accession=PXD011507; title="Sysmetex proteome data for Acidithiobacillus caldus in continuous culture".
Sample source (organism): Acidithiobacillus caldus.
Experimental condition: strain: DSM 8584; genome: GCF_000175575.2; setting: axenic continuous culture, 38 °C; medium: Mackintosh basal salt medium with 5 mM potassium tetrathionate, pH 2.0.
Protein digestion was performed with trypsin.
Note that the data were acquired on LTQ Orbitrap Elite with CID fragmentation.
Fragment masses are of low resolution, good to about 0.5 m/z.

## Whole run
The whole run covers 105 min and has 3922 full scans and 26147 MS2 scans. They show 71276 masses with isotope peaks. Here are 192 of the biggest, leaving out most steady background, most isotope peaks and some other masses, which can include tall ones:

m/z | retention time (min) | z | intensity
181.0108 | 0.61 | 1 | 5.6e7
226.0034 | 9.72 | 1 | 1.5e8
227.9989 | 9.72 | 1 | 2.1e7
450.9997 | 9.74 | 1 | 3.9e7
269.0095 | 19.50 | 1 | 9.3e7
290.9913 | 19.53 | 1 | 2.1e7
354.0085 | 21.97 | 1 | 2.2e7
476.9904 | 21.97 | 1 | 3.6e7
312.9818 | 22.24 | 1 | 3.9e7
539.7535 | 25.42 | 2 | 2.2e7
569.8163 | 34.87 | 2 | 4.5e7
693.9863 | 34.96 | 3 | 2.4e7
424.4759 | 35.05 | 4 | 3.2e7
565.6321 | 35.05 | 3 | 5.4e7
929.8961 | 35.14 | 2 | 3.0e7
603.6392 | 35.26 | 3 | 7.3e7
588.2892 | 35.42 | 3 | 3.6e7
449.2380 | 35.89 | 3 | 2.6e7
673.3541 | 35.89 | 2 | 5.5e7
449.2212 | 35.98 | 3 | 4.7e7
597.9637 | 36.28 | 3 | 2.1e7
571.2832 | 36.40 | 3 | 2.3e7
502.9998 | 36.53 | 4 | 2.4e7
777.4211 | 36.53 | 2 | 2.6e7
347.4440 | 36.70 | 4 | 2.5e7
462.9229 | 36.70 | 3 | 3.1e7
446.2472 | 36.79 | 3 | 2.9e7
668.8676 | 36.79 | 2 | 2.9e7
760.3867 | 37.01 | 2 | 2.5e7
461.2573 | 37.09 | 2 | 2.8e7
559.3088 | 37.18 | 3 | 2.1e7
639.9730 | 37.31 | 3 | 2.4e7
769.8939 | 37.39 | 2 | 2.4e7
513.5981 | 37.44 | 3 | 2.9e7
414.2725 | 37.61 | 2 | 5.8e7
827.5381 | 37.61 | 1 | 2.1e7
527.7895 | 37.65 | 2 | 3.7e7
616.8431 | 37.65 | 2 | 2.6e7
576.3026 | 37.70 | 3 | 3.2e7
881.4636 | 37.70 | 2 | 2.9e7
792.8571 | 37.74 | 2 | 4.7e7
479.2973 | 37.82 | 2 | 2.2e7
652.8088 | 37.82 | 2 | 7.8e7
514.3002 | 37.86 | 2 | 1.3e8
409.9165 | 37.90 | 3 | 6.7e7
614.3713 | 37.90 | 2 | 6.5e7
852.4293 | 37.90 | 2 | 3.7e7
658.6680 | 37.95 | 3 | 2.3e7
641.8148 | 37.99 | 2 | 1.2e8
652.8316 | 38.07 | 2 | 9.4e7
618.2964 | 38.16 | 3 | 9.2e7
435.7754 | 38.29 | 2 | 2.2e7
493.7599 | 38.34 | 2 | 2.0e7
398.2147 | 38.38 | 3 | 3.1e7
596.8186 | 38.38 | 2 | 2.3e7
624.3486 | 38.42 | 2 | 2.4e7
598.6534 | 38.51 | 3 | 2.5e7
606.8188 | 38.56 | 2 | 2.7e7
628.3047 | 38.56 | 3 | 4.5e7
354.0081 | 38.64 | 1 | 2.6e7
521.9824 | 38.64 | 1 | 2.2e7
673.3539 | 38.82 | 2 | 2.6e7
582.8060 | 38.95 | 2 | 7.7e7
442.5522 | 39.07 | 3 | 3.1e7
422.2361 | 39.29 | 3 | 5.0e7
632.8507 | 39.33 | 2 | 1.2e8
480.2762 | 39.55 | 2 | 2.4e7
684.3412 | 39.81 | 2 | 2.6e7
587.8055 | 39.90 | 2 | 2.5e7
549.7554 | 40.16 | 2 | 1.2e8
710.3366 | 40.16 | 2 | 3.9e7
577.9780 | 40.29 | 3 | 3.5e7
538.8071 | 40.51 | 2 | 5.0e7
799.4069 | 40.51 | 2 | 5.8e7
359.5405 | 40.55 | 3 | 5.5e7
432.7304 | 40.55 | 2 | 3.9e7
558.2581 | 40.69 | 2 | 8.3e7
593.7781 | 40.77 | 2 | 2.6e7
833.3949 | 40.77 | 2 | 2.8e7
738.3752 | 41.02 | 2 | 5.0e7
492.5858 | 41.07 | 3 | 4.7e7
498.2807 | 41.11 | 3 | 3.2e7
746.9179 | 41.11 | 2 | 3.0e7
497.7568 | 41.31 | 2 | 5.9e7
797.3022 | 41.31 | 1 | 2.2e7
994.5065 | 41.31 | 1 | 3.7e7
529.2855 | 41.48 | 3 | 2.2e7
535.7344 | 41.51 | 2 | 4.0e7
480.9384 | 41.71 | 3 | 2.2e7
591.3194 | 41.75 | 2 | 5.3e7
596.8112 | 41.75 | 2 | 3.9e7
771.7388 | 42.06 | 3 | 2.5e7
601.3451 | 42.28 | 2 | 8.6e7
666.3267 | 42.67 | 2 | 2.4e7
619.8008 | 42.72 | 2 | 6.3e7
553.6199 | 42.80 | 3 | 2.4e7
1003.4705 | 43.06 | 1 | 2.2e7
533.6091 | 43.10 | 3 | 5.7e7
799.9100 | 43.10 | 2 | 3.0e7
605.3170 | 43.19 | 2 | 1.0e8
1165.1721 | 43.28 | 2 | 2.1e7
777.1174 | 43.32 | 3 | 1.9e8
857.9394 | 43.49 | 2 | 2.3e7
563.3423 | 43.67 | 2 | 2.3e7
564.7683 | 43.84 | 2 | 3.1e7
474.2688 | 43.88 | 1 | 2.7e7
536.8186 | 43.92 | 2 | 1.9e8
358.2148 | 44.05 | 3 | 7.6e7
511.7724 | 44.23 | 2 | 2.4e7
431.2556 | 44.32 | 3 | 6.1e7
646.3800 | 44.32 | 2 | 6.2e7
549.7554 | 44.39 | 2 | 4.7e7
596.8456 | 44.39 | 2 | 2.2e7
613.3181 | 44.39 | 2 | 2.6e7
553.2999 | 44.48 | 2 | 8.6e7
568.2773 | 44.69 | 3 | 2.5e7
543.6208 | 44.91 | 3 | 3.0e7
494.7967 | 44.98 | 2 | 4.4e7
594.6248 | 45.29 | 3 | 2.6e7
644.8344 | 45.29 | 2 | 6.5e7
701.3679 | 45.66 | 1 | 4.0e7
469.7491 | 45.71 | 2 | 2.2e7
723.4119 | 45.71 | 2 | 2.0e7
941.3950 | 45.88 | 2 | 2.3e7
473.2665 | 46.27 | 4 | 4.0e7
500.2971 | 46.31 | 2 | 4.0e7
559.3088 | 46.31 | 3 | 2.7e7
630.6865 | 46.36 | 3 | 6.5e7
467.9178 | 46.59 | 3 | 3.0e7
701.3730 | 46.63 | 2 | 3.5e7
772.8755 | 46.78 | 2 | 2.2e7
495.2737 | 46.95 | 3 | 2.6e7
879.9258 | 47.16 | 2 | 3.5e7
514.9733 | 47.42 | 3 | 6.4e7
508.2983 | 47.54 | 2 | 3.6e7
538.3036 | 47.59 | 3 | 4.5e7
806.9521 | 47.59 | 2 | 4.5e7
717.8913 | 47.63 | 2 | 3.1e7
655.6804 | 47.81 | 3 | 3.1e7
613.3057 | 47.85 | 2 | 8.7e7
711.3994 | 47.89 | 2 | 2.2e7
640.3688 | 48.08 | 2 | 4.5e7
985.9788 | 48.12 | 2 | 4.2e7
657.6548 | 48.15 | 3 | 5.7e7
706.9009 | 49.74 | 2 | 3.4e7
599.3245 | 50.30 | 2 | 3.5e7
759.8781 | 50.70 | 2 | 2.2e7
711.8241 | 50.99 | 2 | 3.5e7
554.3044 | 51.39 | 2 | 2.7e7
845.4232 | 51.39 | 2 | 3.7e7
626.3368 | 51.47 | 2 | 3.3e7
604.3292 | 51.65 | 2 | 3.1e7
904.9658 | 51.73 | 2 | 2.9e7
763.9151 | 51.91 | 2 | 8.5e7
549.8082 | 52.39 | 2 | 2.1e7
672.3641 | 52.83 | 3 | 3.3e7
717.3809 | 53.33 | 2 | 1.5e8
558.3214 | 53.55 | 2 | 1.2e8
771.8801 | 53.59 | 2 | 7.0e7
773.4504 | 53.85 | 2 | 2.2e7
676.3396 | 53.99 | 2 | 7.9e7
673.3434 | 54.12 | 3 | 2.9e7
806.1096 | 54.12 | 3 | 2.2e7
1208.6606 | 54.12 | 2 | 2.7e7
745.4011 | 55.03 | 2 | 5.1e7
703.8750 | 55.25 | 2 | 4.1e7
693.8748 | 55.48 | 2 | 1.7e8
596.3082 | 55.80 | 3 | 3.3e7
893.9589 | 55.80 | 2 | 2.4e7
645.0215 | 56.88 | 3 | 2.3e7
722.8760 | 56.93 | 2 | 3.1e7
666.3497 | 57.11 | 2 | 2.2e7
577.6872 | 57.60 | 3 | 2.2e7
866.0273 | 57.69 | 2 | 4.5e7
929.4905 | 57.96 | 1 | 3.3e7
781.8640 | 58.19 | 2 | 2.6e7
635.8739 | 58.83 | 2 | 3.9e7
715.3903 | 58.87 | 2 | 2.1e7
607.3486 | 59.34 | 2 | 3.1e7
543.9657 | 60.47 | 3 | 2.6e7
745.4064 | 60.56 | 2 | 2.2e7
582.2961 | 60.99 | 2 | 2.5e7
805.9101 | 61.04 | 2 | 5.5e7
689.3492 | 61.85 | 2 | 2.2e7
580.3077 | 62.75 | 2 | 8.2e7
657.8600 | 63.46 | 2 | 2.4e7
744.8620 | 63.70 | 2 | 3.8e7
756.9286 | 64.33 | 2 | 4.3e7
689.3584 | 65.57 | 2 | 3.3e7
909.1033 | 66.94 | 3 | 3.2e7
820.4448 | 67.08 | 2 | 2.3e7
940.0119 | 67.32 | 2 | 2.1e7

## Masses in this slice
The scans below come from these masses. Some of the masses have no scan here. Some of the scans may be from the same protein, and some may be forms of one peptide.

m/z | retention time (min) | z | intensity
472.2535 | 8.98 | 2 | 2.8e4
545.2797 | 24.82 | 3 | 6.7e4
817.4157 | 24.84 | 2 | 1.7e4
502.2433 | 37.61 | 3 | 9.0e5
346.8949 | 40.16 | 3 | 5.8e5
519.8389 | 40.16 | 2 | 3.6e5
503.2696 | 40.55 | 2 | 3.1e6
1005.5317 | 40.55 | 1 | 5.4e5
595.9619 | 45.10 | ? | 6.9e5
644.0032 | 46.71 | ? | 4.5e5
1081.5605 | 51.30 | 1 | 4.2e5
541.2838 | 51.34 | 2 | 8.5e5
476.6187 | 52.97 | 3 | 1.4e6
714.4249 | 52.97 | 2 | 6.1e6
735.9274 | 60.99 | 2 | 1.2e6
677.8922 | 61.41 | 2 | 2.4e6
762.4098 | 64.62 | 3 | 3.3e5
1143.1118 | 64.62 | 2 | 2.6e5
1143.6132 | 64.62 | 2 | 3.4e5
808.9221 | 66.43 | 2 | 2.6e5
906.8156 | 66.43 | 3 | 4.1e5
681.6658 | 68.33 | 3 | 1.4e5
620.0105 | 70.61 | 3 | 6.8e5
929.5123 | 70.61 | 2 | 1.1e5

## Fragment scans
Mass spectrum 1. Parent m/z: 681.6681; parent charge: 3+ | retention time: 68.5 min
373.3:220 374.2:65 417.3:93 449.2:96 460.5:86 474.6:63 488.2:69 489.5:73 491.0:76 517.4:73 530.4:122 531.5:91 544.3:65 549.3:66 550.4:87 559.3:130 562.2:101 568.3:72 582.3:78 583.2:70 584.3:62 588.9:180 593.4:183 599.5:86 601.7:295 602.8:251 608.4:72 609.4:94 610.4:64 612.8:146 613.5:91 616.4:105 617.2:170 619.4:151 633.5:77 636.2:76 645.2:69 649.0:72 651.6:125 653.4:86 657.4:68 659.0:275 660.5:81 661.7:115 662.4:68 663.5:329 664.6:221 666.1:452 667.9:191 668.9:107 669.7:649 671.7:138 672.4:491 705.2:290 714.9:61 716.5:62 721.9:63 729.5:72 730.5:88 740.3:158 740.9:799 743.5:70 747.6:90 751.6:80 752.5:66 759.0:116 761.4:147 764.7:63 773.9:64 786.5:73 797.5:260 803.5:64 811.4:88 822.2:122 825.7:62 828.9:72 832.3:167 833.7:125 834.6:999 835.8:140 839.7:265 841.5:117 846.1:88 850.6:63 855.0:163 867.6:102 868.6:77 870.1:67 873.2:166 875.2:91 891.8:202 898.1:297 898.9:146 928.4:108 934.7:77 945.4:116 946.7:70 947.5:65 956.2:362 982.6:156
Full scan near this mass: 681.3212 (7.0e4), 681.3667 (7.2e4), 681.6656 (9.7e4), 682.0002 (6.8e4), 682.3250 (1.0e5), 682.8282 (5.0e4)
Shortlist:
1. AVQHEMDHLDGFLFLDR - fair
Marked peaks:
  550.4 y4
  588.9 b10(2+)
  617.2 b11(2+) or y10(2+)
  663.5 y5
  747.6 b13(2+)
  811.4 b7
  867.6 y7
  873.2 y14(2+)
  982.6 y8

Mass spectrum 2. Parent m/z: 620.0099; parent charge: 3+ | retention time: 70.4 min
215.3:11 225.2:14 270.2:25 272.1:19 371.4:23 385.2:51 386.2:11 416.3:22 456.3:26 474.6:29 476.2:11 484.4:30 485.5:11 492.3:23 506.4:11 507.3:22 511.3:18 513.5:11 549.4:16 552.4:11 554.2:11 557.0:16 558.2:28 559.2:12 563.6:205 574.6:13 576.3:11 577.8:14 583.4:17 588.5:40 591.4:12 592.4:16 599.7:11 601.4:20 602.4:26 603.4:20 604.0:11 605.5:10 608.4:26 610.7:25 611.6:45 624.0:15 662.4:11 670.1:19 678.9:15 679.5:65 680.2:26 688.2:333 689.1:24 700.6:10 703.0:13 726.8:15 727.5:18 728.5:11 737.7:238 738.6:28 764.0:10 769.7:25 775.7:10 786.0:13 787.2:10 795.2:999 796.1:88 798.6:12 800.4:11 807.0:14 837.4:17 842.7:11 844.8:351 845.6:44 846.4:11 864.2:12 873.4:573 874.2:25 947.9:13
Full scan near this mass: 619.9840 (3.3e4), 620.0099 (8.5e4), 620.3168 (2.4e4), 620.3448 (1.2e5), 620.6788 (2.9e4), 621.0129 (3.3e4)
Shortlist:
1. LGVDVQALDTALMDRLK - firm
Marked peaks:
  270.2 b3
  385.2 b4
  386.2 b4+i
  416.3 y3
  484.4 b5
  485.5 b5+i
  563.6 y15(3+)
  588.5 y10(2+)
  688.2 y12(2+)
  737.7 y13(2+)
  795.2 y14(2+)
  844.8 y15(2+)
  873.4 y16(2+)

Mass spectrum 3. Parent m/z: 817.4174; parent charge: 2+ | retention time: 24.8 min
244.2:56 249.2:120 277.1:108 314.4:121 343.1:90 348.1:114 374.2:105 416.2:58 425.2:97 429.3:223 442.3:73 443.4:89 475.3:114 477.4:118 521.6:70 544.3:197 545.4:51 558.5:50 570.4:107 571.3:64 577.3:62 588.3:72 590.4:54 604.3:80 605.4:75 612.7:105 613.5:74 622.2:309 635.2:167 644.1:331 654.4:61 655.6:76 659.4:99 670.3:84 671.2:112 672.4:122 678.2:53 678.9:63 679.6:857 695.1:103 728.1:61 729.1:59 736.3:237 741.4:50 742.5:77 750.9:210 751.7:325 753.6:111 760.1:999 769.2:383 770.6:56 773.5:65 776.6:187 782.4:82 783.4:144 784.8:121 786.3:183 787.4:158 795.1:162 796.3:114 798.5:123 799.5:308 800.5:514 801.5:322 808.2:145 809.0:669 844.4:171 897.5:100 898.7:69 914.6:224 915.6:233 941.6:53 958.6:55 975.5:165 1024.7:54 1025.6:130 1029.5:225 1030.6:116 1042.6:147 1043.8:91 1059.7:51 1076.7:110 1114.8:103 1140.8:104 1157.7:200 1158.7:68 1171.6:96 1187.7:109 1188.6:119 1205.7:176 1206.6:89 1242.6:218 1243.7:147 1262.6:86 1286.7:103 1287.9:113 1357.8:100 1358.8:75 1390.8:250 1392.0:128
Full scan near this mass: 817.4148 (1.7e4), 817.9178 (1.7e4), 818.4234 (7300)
Shortlist:
1. YLAEQNQQTEGKKP - firm
Marked peaks:
  244.2 y2
  249.2 a2
  277.1 b2
  348.1 b3
  429.3 y4
  477.4 b4
  558.5 y5
  577.3 a5
  588.3 b5-NH3
  644.1 y11(2+)
  659.4 y6
  679.6 y12(2+)
  736.3 y13(2+)
  760.1 b13(2+)
  770.6 y7-NH3
  915.6 y8
  958.6 b8-NH3
  975.5 b8
  1029.5 y9
  1030.6 y9+i
  1059.7 b9-NH3
  1076.7 b9
  1157.7 y10
  1158.7 y10+i
  1187.7 b10-H2O
  1188.6 b10-NH3
  1205.7 b10
  1206.6 b10+i
  1262.6 b11
  1286.7 y11
  1357.8 y12
  1358.8 y12+i
  1390.8 b12

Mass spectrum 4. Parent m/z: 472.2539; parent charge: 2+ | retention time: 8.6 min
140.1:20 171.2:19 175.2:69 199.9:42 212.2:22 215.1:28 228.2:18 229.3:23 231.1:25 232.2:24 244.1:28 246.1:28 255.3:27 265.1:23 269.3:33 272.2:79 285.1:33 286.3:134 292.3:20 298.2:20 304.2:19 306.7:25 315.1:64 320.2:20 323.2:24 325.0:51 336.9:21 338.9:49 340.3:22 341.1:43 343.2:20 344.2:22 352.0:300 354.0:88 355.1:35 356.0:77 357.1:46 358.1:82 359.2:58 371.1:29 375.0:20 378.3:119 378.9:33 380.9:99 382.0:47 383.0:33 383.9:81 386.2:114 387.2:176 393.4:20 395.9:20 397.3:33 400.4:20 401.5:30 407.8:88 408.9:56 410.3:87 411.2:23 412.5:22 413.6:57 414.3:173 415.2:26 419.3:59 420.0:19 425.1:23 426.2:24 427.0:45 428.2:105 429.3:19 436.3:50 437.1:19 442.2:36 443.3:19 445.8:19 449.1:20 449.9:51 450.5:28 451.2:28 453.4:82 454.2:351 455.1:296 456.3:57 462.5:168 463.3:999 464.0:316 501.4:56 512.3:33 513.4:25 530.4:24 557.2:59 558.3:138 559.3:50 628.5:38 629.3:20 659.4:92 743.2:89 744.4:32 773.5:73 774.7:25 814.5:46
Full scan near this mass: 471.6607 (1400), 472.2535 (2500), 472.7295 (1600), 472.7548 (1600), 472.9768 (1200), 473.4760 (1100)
Shortlist:
1. VANTGSPAAR - firm
Marked peaks:
  175.2 y1
  246.1 y2
  285.1 b3
  378.3 y8-H2O(2+)
  386.2 b4
  387.2 y8(2+)
  414.3 y4
  426.2 b5-NH3
  463.3 p-H2O(2+)
  501.4 y5
  512.3 b6-H2O
  558.3 y6
  559.3 y6+i
  659.4 y7
  773.5 y8

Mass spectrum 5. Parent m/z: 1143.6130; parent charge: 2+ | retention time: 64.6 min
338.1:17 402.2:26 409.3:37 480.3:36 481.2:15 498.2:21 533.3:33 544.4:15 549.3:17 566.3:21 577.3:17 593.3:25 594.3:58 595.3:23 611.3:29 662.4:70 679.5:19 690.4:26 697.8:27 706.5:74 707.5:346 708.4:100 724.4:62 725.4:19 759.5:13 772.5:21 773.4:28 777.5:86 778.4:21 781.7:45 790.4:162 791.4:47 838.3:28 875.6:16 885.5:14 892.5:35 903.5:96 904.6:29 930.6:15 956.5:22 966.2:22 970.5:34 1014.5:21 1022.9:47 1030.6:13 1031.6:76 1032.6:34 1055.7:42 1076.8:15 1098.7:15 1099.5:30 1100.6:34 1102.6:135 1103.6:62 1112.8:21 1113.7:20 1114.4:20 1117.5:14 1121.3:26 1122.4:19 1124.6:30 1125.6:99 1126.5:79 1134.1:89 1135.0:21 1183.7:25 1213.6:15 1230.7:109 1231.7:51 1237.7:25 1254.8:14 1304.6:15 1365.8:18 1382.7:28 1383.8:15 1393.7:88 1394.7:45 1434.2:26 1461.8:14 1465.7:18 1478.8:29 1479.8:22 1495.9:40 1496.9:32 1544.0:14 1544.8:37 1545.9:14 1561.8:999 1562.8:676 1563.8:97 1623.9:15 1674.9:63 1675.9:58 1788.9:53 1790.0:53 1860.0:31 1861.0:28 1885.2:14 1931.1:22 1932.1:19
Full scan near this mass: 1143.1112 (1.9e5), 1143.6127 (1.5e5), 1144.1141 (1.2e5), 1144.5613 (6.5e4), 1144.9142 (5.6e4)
Shortlist:
1. QLLAANLPAYQAQIQEMNLR at M+1 - good
Marked peaks:
  402.2 y3
  409.3 b4-NH3
  480.3 b5-NH3
  481.2 b5-NH3+i
  533.3 y4
  593.3 b6-H2O
  594.3 b6-NH3
  595.3 b6-NH3+i
  611.3 b6
  662.4 y5
  706.5 b7-H2O
  707.5 b7-NH3
  708.4 b7-NH3+i
  724.4 b7
  725.4 b7+i
  773.4 y6-NH3
  790.4 y6
  791.4 y6+i
  875.6 b9-NH3
  892.5 b9
  903.5 y7
  904.6 y7+i
  966.2 y17(2+)
  1014.5 y8-NH3
  1031.6 y8
  1032.6 y8+i
  1055.7 b10
  1102.6 y9
  1103.6 y9+i
  1134.1 p-H2O(2+)
  1183.7 b11
  1230.7 y10
  1231.7 y10+i
  1237.7 b12-NH3
  1382.7 b13
  1383.8 b13+i
  1393.7 y11
  1394.7 y11+i
  1478.8 b14-NH3
  1479.8 b14-NH3+i
  1495.9 b14
  1496.9 b14+i
  1544.8 y13-NH3
  1545.9 y13-NH3+i
  1561.8 y13
  1562.8 y13+i
  1623.9 b15
  1674.9 y14
  1675.9 y14+i
  1788.9 y15
  1790.0 y15+i
  1860.0 y16
  1861.0 y16+i
  1931.1 y17
  1932.1 y17+i

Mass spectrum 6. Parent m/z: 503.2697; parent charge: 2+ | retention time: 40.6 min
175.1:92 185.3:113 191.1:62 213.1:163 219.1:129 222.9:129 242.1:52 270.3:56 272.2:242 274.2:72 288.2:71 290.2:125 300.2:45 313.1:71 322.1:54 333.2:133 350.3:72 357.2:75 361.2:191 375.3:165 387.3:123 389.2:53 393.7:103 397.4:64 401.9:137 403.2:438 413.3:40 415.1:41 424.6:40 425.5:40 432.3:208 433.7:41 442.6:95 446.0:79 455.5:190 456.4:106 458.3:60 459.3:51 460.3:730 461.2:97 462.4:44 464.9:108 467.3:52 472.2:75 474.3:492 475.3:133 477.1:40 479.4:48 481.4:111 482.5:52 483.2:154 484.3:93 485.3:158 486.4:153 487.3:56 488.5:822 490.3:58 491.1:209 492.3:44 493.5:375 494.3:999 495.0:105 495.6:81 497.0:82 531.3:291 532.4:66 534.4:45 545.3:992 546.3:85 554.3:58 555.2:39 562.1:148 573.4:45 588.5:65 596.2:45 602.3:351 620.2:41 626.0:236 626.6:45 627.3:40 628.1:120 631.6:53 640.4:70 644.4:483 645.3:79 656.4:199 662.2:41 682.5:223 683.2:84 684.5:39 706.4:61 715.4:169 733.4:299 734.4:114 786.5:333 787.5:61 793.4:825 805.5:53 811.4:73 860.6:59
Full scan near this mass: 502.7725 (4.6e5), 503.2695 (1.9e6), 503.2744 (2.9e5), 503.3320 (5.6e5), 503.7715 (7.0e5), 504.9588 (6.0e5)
Shortlist:
1. FAAAVAAMPR at M+1 - good
Marked peaks:
  175.1 y1
  191.1 a2
  219.1 b2
  272.2 y2 or b3-H2O
  290.2 b3
  333.2 a4
  361.2 b4
  393.7 y8(2+)
  403.2 y3
  432.3 a5
  460.3 b5
  461.2 b5+i
  474.3 y4
  475.3 y4+i
  493.5 p-H2O(2+)
  531.3 b6
  532.4 b6+i
  545.3 y5
  546.3 y5+i
  602.3 b7
  644.4 y6
  645.3 y6+i
  715.4 y7
  733.4 b8
  734.4 b8+i
  786.5 y8
  787.5 y8+i

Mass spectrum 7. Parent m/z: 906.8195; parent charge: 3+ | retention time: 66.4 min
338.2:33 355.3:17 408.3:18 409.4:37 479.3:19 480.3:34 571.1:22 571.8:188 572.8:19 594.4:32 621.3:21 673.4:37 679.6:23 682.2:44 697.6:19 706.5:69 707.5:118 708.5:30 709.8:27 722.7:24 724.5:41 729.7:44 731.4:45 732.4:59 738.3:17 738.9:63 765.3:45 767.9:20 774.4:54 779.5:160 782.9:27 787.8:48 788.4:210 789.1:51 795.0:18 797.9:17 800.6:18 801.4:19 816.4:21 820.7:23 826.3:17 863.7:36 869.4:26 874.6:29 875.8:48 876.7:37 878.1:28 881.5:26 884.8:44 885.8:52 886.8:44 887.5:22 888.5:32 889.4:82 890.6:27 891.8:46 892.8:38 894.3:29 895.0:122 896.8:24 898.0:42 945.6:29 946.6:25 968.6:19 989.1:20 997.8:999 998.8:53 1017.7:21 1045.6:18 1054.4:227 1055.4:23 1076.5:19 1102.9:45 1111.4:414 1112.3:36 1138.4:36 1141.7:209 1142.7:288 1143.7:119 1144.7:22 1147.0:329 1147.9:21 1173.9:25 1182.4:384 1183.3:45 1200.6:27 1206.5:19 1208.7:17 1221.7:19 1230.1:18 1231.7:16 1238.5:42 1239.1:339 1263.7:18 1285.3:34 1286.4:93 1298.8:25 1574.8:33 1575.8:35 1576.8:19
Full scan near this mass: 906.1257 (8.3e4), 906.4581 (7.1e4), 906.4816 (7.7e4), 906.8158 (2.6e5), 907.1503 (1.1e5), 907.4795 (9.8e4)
Shortlist:
1. QLLAANLPAYQAQIQEMNLRFER at M+1 - fair
2. QLLAANLPAYQ[Deamidated]AQIQEMNLRFER - speculative
Marked peaks for the first candidate:
  338.2 b3-NH3
  480.3 b5-NH3
  594.4 b6-NH3
  706.5 b7-H2O
  707.5 b7-NH3
  708.5 b7-NH3+i
  724.5 b7
  732.4 y11(2+)
  788.4 y20(3+)
  816.4 y6-H2O
  874.6 b9-H2O
  997.8 y16(2+)
  1054.4 y17(2+)
  1111.4 y18(2+)
  1147.0 y19(2+)
  1182.4 y20(2+)
  1239.1 y21(2+)
  1286.4 y22-H2O(2+)

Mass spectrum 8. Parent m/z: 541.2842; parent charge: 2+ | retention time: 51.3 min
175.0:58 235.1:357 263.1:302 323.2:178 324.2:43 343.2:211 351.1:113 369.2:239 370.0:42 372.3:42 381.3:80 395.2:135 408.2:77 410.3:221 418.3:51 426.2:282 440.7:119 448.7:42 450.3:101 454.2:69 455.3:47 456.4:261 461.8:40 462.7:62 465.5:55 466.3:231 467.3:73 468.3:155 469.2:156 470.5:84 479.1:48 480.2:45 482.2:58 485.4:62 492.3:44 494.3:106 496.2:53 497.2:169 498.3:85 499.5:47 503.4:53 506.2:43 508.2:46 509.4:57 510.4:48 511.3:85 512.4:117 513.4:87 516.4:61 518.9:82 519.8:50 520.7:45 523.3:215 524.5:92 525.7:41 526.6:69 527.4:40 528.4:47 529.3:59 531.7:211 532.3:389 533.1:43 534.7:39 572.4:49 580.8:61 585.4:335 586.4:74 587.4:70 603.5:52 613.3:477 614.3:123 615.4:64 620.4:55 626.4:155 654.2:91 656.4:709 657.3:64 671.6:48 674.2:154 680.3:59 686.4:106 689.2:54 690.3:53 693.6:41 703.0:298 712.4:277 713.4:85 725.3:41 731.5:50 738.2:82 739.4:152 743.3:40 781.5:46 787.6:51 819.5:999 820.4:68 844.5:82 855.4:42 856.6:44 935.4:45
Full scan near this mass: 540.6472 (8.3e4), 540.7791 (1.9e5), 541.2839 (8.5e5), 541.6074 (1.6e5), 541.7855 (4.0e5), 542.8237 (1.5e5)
Shortlist:
1. DFYAEIPVK - firm
Marked peaks:
  235.1 a2
  263.1 b2
  343.2 y3
  408.2 b3-H2O
  410.3 y7(2+)
  426.2 b3
  456.4 y4
  469.2 a4
  479.1 b4-H2O
  497.2 b4
  532.3 p-H2O(2+)
  585.4 y5
  586.4 y5+i
  656.4 y6
  657.3 y6+i
  739.4 b6
  819.5 y7
  820.4 y7+i
  935.4 b8

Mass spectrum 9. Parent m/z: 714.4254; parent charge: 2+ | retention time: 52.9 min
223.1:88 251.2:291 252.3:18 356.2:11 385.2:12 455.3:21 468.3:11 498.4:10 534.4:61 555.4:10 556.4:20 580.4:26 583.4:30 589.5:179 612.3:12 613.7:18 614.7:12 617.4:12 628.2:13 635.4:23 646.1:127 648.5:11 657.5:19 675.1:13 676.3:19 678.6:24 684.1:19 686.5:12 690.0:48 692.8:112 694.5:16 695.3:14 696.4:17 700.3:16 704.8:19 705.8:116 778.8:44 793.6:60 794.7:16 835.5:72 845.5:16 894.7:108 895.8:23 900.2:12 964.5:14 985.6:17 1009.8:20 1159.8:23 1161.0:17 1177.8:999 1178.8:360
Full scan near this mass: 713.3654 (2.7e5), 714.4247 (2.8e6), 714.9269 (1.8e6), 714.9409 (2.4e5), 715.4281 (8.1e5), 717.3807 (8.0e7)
Shortlist:
1. HLPADTPIPVLVR - firm
Marked peaks:
  223.1 a2
  251.2 b2
  534.4 b5
  580.4 y11-H2O(2+)
  583.4 y5
  589.5 y11(2+)
  635.4 b6
  646.1 y12(2+)
  678.6 y6-H2O
  705.8 p-H2O(2+)
  793.6 y7
  794.7 y7+i
  845.5 b8
  894.7 y8
  895.8 y8+i
  1009.8 y9
  1159.8 y11-H2O
  1161.0 y11-H2O+i
  1177.8 y11
  1178.8 y11+i

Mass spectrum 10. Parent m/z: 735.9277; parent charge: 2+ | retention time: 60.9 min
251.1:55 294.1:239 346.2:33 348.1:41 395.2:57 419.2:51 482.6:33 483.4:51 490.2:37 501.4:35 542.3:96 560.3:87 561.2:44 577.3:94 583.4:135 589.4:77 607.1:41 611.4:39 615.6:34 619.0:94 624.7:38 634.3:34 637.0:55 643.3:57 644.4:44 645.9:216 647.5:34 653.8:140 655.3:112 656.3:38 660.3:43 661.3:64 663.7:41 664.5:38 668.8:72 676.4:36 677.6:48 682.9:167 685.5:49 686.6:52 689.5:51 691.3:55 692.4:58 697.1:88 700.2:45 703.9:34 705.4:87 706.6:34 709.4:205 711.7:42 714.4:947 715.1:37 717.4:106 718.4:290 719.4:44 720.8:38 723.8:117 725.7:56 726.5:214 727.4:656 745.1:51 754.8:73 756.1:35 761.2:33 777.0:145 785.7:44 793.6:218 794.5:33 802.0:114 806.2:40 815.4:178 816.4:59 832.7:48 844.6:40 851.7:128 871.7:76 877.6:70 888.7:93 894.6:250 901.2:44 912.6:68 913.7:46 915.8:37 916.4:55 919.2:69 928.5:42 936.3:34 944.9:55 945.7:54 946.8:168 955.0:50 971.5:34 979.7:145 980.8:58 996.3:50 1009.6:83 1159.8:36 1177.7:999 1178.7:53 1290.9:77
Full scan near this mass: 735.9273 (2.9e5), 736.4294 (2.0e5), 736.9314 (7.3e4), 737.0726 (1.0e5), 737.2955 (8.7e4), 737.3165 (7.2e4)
Compared with scan 9, this peptide measures about 43.00 Da heavier. The peaks in common include scan 9's y5, y7, y8, y9, y11 and y12(2+). Moved by the same mass: scan 9's b2 to 294.1, b5 to 577.3.
Shortlist:
1. [Carbamyl]-HLPADTPIPVLVR - good
Marked peaks:
  294.1 b2
  560.3 b5-NH3
  577.3 b5
  583.4 y5
  645.9 y12(2+)
  660.3 b6-H2O
  793.6 y7
  794.5 y7+i
  877.6 y8-NH3
  894.6 y8
  1009.6 y9
  1159.8 y11-H2O
  1177.7 y11
  1178.7 y11+i
  1290.9 y12

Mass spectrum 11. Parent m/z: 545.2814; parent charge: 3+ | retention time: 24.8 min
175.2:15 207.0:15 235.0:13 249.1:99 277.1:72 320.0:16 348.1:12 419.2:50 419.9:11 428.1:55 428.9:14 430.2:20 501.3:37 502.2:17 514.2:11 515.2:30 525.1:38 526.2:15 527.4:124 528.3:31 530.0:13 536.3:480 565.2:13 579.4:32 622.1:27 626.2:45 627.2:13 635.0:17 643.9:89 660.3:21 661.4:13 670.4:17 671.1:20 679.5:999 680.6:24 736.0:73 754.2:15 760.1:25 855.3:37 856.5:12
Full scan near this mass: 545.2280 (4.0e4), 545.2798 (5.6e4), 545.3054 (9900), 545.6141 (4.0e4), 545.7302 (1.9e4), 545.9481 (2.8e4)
The same neutral mass as scan 3, in a different charge state and at about the same time. Shared peaks include that scan's b2, b13(2+), y11(2+), y12(2+) and y13(2+).
Shortlist:
1. YLAEQNQQTEGKKP - firm
Marked peaks:
  249.1 a2
  277.1 b2
  515.2 y9(2+)
  579.4 y10(2+)
  643.9 y11(2+)
  679.5 y12(2+)
  736.0 y13(2+)
  760.1 b13(2+)

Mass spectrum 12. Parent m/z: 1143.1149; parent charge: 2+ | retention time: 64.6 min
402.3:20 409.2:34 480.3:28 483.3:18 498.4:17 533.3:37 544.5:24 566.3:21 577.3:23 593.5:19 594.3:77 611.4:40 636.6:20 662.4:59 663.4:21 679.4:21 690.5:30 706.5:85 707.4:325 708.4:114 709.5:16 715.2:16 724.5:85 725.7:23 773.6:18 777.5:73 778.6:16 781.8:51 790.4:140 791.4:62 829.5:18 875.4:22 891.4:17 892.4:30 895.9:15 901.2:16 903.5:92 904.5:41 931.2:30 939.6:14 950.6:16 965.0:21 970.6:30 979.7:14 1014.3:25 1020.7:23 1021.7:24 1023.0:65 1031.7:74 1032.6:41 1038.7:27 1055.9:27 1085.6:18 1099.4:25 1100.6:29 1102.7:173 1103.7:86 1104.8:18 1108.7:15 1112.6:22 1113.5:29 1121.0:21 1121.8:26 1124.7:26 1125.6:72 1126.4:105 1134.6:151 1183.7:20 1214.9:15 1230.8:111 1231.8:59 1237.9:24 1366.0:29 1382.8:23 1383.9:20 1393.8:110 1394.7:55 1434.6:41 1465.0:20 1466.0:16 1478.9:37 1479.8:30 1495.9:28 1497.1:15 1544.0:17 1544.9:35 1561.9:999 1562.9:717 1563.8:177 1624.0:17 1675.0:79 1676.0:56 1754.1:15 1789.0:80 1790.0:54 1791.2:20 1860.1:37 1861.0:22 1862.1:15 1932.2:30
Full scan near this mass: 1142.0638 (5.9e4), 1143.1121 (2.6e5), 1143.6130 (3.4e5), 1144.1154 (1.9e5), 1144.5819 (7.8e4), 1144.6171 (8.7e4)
Shortlist:
1. QLLAANLPAYQAQIQEMNLR - firm
Marked peaks:
  402.3 y3
  409.2 b4-NH3
  480.3 b5-NH3
  533.3 y4
  594.3 b6-NH3
  611.4 b6
  662.4 y5
  663.4 y5+i
  706.5 b7-H2O
  707.4 b7-NH3
  708.4 b7-NH3+i
  724.5 b7
  725.7 b7+i
  790.4 y6
  791.4 y6+i
  903.5 y7
  904.5 y7+i
  1031.7 y8
  1032.6 y8+i
  1038.7 b10-NH3
  1102.7 y9
  1103.7 y9+i
  1183.7 b11
  1230.8 y10
  1231.8 y10+i
  1382.8 b13
  1383.9 b13+i
  1393.8 y11
  1394.7 y11+i
  1478.9 b14-NH3
  1479.8 b14-NH3+i
  1495.9 b14
  1497.1 b14+i
  1544.9 y13-NH3
  1561.9 y13
  1562.9 y13+i
  1624.0 b15
  1675.0 y14
  1676.0 y14+i
  1789.0 y15
  1790.0 y15+i
  1860.1 y16
  1861.0 y16+i

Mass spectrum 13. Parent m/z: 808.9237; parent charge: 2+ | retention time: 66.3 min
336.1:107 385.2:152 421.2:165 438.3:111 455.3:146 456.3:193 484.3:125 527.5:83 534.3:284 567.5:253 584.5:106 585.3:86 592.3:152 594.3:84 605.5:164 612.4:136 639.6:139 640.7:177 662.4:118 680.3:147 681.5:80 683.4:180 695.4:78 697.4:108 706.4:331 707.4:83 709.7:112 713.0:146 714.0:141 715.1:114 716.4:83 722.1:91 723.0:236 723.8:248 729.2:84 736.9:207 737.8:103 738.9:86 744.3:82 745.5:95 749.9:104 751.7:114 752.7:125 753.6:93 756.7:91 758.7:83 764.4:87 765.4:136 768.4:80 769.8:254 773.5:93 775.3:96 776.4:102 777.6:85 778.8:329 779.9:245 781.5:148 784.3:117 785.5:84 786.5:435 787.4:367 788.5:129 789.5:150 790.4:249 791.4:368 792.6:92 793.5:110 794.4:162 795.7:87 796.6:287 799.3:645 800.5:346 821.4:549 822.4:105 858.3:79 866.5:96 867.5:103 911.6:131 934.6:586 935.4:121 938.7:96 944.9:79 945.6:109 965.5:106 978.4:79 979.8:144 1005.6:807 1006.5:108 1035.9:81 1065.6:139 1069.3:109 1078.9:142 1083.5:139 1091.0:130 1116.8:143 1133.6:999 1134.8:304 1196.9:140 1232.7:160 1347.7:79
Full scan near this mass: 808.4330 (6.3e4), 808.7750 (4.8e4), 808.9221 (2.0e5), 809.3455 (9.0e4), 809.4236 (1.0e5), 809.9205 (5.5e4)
Compared with scan 2, this peptide measures about 241.18 Da lighter. Shared peaks include scan 2's b4 and b5. Shifted by that mass, divided by the ion's charge: that scan's y12(2+) to 567.5 (y10(2+) here).
Shortlist:
1. LGVDVQALDTALMDR - firm
Marked peaks:
  385.2 b4
  421.2 y3
  456.3 a5
  484.3 b5
  534.3 y4
  567.5 y10(2+)
  612.4 b6
  683.4 b7
  706.4 y6
  707.4 y6+i
  768.4 a8
  796.6 b8
  821.4 y7
  822.4 y7+i
  911.6 b9
  934.6 y8
  935.4 y8+i
  1005.6 y9
  1006.5 y9+i
  1065.6 b11-H2O
  1133.6 y10
  1134.8 y10+i
  1232.7 y11
  1347.7 y12

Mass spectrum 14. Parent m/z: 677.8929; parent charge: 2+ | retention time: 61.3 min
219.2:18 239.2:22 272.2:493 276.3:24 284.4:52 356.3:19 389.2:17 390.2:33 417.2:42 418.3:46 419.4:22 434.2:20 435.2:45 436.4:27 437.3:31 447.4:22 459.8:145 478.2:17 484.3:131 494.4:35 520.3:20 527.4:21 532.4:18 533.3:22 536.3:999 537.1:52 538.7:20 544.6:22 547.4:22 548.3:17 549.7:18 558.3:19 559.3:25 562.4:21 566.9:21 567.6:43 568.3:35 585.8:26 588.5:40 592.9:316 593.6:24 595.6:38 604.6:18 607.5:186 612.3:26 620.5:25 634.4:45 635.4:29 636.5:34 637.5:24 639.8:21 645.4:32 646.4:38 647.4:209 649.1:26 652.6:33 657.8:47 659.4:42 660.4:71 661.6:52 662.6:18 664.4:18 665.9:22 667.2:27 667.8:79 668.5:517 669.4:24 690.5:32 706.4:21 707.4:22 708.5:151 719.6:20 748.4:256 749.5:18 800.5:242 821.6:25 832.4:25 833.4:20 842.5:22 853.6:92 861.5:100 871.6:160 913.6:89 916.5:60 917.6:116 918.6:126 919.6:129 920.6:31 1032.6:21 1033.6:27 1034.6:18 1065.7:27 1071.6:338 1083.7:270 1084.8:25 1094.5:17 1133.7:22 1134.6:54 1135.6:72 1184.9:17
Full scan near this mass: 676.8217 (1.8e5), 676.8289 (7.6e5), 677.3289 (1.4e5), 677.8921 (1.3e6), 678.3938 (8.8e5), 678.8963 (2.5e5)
Shortlist:
1. AVLPILTYPDPR - firm
Marked peaks:
  272.2 y2
  284.4 b3
  484.3 y4
  494.4 b5
  536.3 y9(2+)
  592.9 y10(2+)
  607.5 b6
  647.4 y5
  668.5 p-H2O(2+)
  690.5 b7-H2O
  708.5 b7
  748.4 y6
  749.5 y6+i
  853.6 b8-H2O
  861.5 y7
  871.6 b8
  1065.7 b10-H2O
  1071.6 y9
  1083.7 b10
  1084.8 b10+i

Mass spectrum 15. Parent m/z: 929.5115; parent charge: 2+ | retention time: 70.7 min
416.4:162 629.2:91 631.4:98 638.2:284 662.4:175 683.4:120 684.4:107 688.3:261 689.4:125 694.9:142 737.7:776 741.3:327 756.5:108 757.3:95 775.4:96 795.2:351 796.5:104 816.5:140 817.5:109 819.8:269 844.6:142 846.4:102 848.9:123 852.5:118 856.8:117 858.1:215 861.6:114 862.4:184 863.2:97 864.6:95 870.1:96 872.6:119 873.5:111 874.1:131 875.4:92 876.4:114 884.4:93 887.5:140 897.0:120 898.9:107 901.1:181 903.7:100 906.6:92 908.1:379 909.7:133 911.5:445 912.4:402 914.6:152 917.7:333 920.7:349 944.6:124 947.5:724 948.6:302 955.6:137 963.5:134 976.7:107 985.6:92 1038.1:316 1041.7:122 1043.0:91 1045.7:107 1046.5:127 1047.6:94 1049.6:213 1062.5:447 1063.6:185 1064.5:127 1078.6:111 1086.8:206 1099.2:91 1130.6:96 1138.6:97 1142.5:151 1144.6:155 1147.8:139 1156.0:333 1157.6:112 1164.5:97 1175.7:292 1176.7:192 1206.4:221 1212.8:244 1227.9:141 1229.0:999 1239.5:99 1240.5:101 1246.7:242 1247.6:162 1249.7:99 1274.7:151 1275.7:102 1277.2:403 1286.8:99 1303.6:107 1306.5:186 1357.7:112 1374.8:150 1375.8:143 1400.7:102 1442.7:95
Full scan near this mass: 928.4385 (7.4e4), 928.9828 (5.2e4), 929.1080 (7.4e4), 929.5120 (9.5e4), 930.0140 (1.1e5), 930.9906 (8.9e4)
Same neutral mass as scan 2, in a different charge state and at about the same time. Recurring here: scan 2's y3, y13(2+), y14(2+) and y15(2+).
Shortlist:
1. LGVDVQALDTALMDRLK - firm
Marked peaks:
  416.4 y3
  662.4 y5
  683.4 b7
  737.7 y13(2+)
  775.4 y6
  795.2 y14(2+)
  796.5 b8
  844.6 y15(2+)
  846.4 y7
  911.5 b9
  920.7 p-H2O(2+)
  947.5 y8
  948.6 y8+i
  1062.5 y9
  1063.6 y9+i
  1157.6 y10-H2O
  1175.7 y10
  1176.7 y10+i
  1246.7 y11
  1247.6 y11+i
  1357.7 y12-NH3
  1374.8 y12
  1375.8 y12+i
  1442.7 b14

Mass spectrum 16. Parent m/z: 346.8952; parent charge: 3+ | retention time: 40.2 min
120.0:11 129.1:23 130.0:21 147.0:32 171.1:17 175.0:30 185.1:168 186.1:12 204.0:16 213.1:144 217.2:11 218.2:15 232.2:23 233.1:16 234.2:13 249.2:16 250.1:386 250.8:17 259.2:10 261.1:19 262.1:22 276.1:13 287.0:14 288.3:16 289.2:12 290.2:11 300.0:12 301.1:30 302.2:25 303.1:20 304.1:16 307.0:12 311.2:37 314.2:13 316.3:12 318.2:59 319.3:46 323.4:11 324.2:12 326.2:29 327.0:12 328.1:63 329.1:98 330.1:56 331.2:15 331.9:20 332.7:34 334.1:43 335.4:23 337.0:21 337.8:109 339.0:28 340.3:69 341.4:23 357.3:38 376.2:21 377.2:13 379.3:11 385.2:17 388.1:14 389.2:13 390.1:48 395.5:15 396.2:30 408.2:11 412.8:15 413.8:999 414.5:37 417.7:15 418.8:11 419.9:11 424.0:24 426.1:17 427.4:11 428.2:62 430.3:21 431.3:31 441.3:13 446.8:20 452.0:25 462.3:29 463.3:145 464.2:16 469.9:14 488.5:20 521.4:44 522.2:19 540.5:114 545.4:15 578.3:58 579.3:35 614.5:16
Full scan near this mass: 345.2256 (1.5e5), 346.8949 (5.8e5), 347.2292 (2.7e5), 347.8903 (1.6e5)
Shortlist:
1. IVLVDVRPK - firm
Marked peaks:
  147.0 y1
  185.1 a2
  213.1 b2 or b4(2+)
  250.1 y4(2+)
  326.2 b3
  413.8 y7(2+)
  463.3 y8(2+)
  540.5 b5

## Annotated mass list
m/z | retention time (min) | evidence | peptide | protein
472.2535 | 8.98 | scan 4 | VANTGSPAAR | Pilus assembly protein PilO (A0A1E7YUK2)
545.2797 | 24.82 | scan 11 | YLAEQNQQTEGKKP | Pilus assembly protein PilO (A0A1E7YUK2)
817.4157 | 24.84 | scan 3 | YLAEQNQQTEGKKP | Pilus assembly protein PilO (A0A1E7YUK2)
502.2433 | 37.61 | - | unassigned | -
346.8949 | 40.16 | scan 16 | IVLVDVRPK | def
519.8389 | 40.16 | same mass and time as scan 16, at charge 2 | IVLVDVRPK | def
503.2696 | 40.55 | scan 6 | FAAAVAAMPR at M+1 | Pilus assembly protein PilO (A0A1E7YUK2)
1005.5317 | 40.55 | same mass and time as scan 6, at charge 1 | FAAAVAAMPR at M+1 | Pilus assembly protein PilO (A0A1E7YUK2)
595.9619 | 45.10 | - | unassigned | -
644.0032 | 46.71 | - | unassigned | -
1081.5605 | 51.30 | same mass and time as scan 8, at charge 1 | DFYAEIPVK | Pilus assembly protein PilO (A0A1E7YUK2)
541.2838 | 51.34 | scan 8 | DFYAEIPVK | Pilus assembly protein PilO (A0A1E7YUK2)
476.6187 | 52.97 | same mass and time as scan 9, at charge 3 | HLPADTPIPVLVR | Probable periplasmic serine endoprotease DegP-like (A0A1E7YLX1)
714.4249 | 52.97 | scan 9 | HLPADTPIPVLVR | Probable periplasmic serine endoprotease DegP-like (A0A1E7YLX1)
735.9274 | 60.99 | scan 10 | [Carbamyl]-HLPADTPIPVLVR | Probable periplasmic serine endoprotease DegP-like (A0A1E7YLX1)
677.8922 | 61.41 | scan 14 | AVLPILTYPDPR | def
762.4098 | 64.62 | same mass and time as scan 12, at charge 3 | QLLAANLPAYQAQIQEMNLR | Pilus assembly protein PilO (A0A1E7YUK2)
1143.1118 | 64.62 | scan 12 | QLLAANLPAYQAQIQEMNLR | Pilus assembly protein PilO (A0A1E7YUK2)
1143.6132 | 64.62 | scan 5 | QLLAANLPAYQAQIQEMNLR at M+1 | Pilus assembly protein PilO (A0A1E7YUK2)
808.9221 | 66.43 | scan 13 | LGVDVQALDTALMDR | Probable periplasmic serine endoprotease DegP-like (A0A1E7YLX1)
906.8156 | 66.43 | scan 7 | QLLAANLPAYQAQIQEMNLRFER at M+1 (uncertain) | Pilus assembly protein PilO (A0A1E7YUK2)
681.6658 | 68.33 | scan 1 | AVQHEMDHLDGFLFLDR (uncertain) | def, if the peptide is right
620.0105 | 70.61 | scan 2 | LGVDVQALDTALMDRLK | Probable periplasmic serine endoprotease DegP-like (A0A1E7YLX1)
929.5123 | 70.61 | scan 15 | LGVDVQALDTALMDRLK | Probable periplasmic serine endoprotease DegP-like (A0A1E7YLX1)

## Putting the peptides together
- Scans 2, 9, 10, 13 and 15: 3 peptides of Probable periplasmic serine endoprotease DegP-like (BAE27_10005, A0A1E7YLX1). These scans cover residues 412-428 and 474-486 of its 501 residues.
- Scans 3, 4, 5, 6, 7, 8, 11 and 12: 6 peptides of Pilus assembly protein PilO (BAE27_14550, A0A1E7YUK2). These scans cover residues 67-89, 130-138, 151-160, 172-181 and 199-212 of its 212 residues.
- Scans 14 and 16: 2 peptides of Peptide deformylase (def, A0A1E7YZR1). These scans cover residues 2-13 and 59-67 of its 171 residues. Scan 1 may belong here too.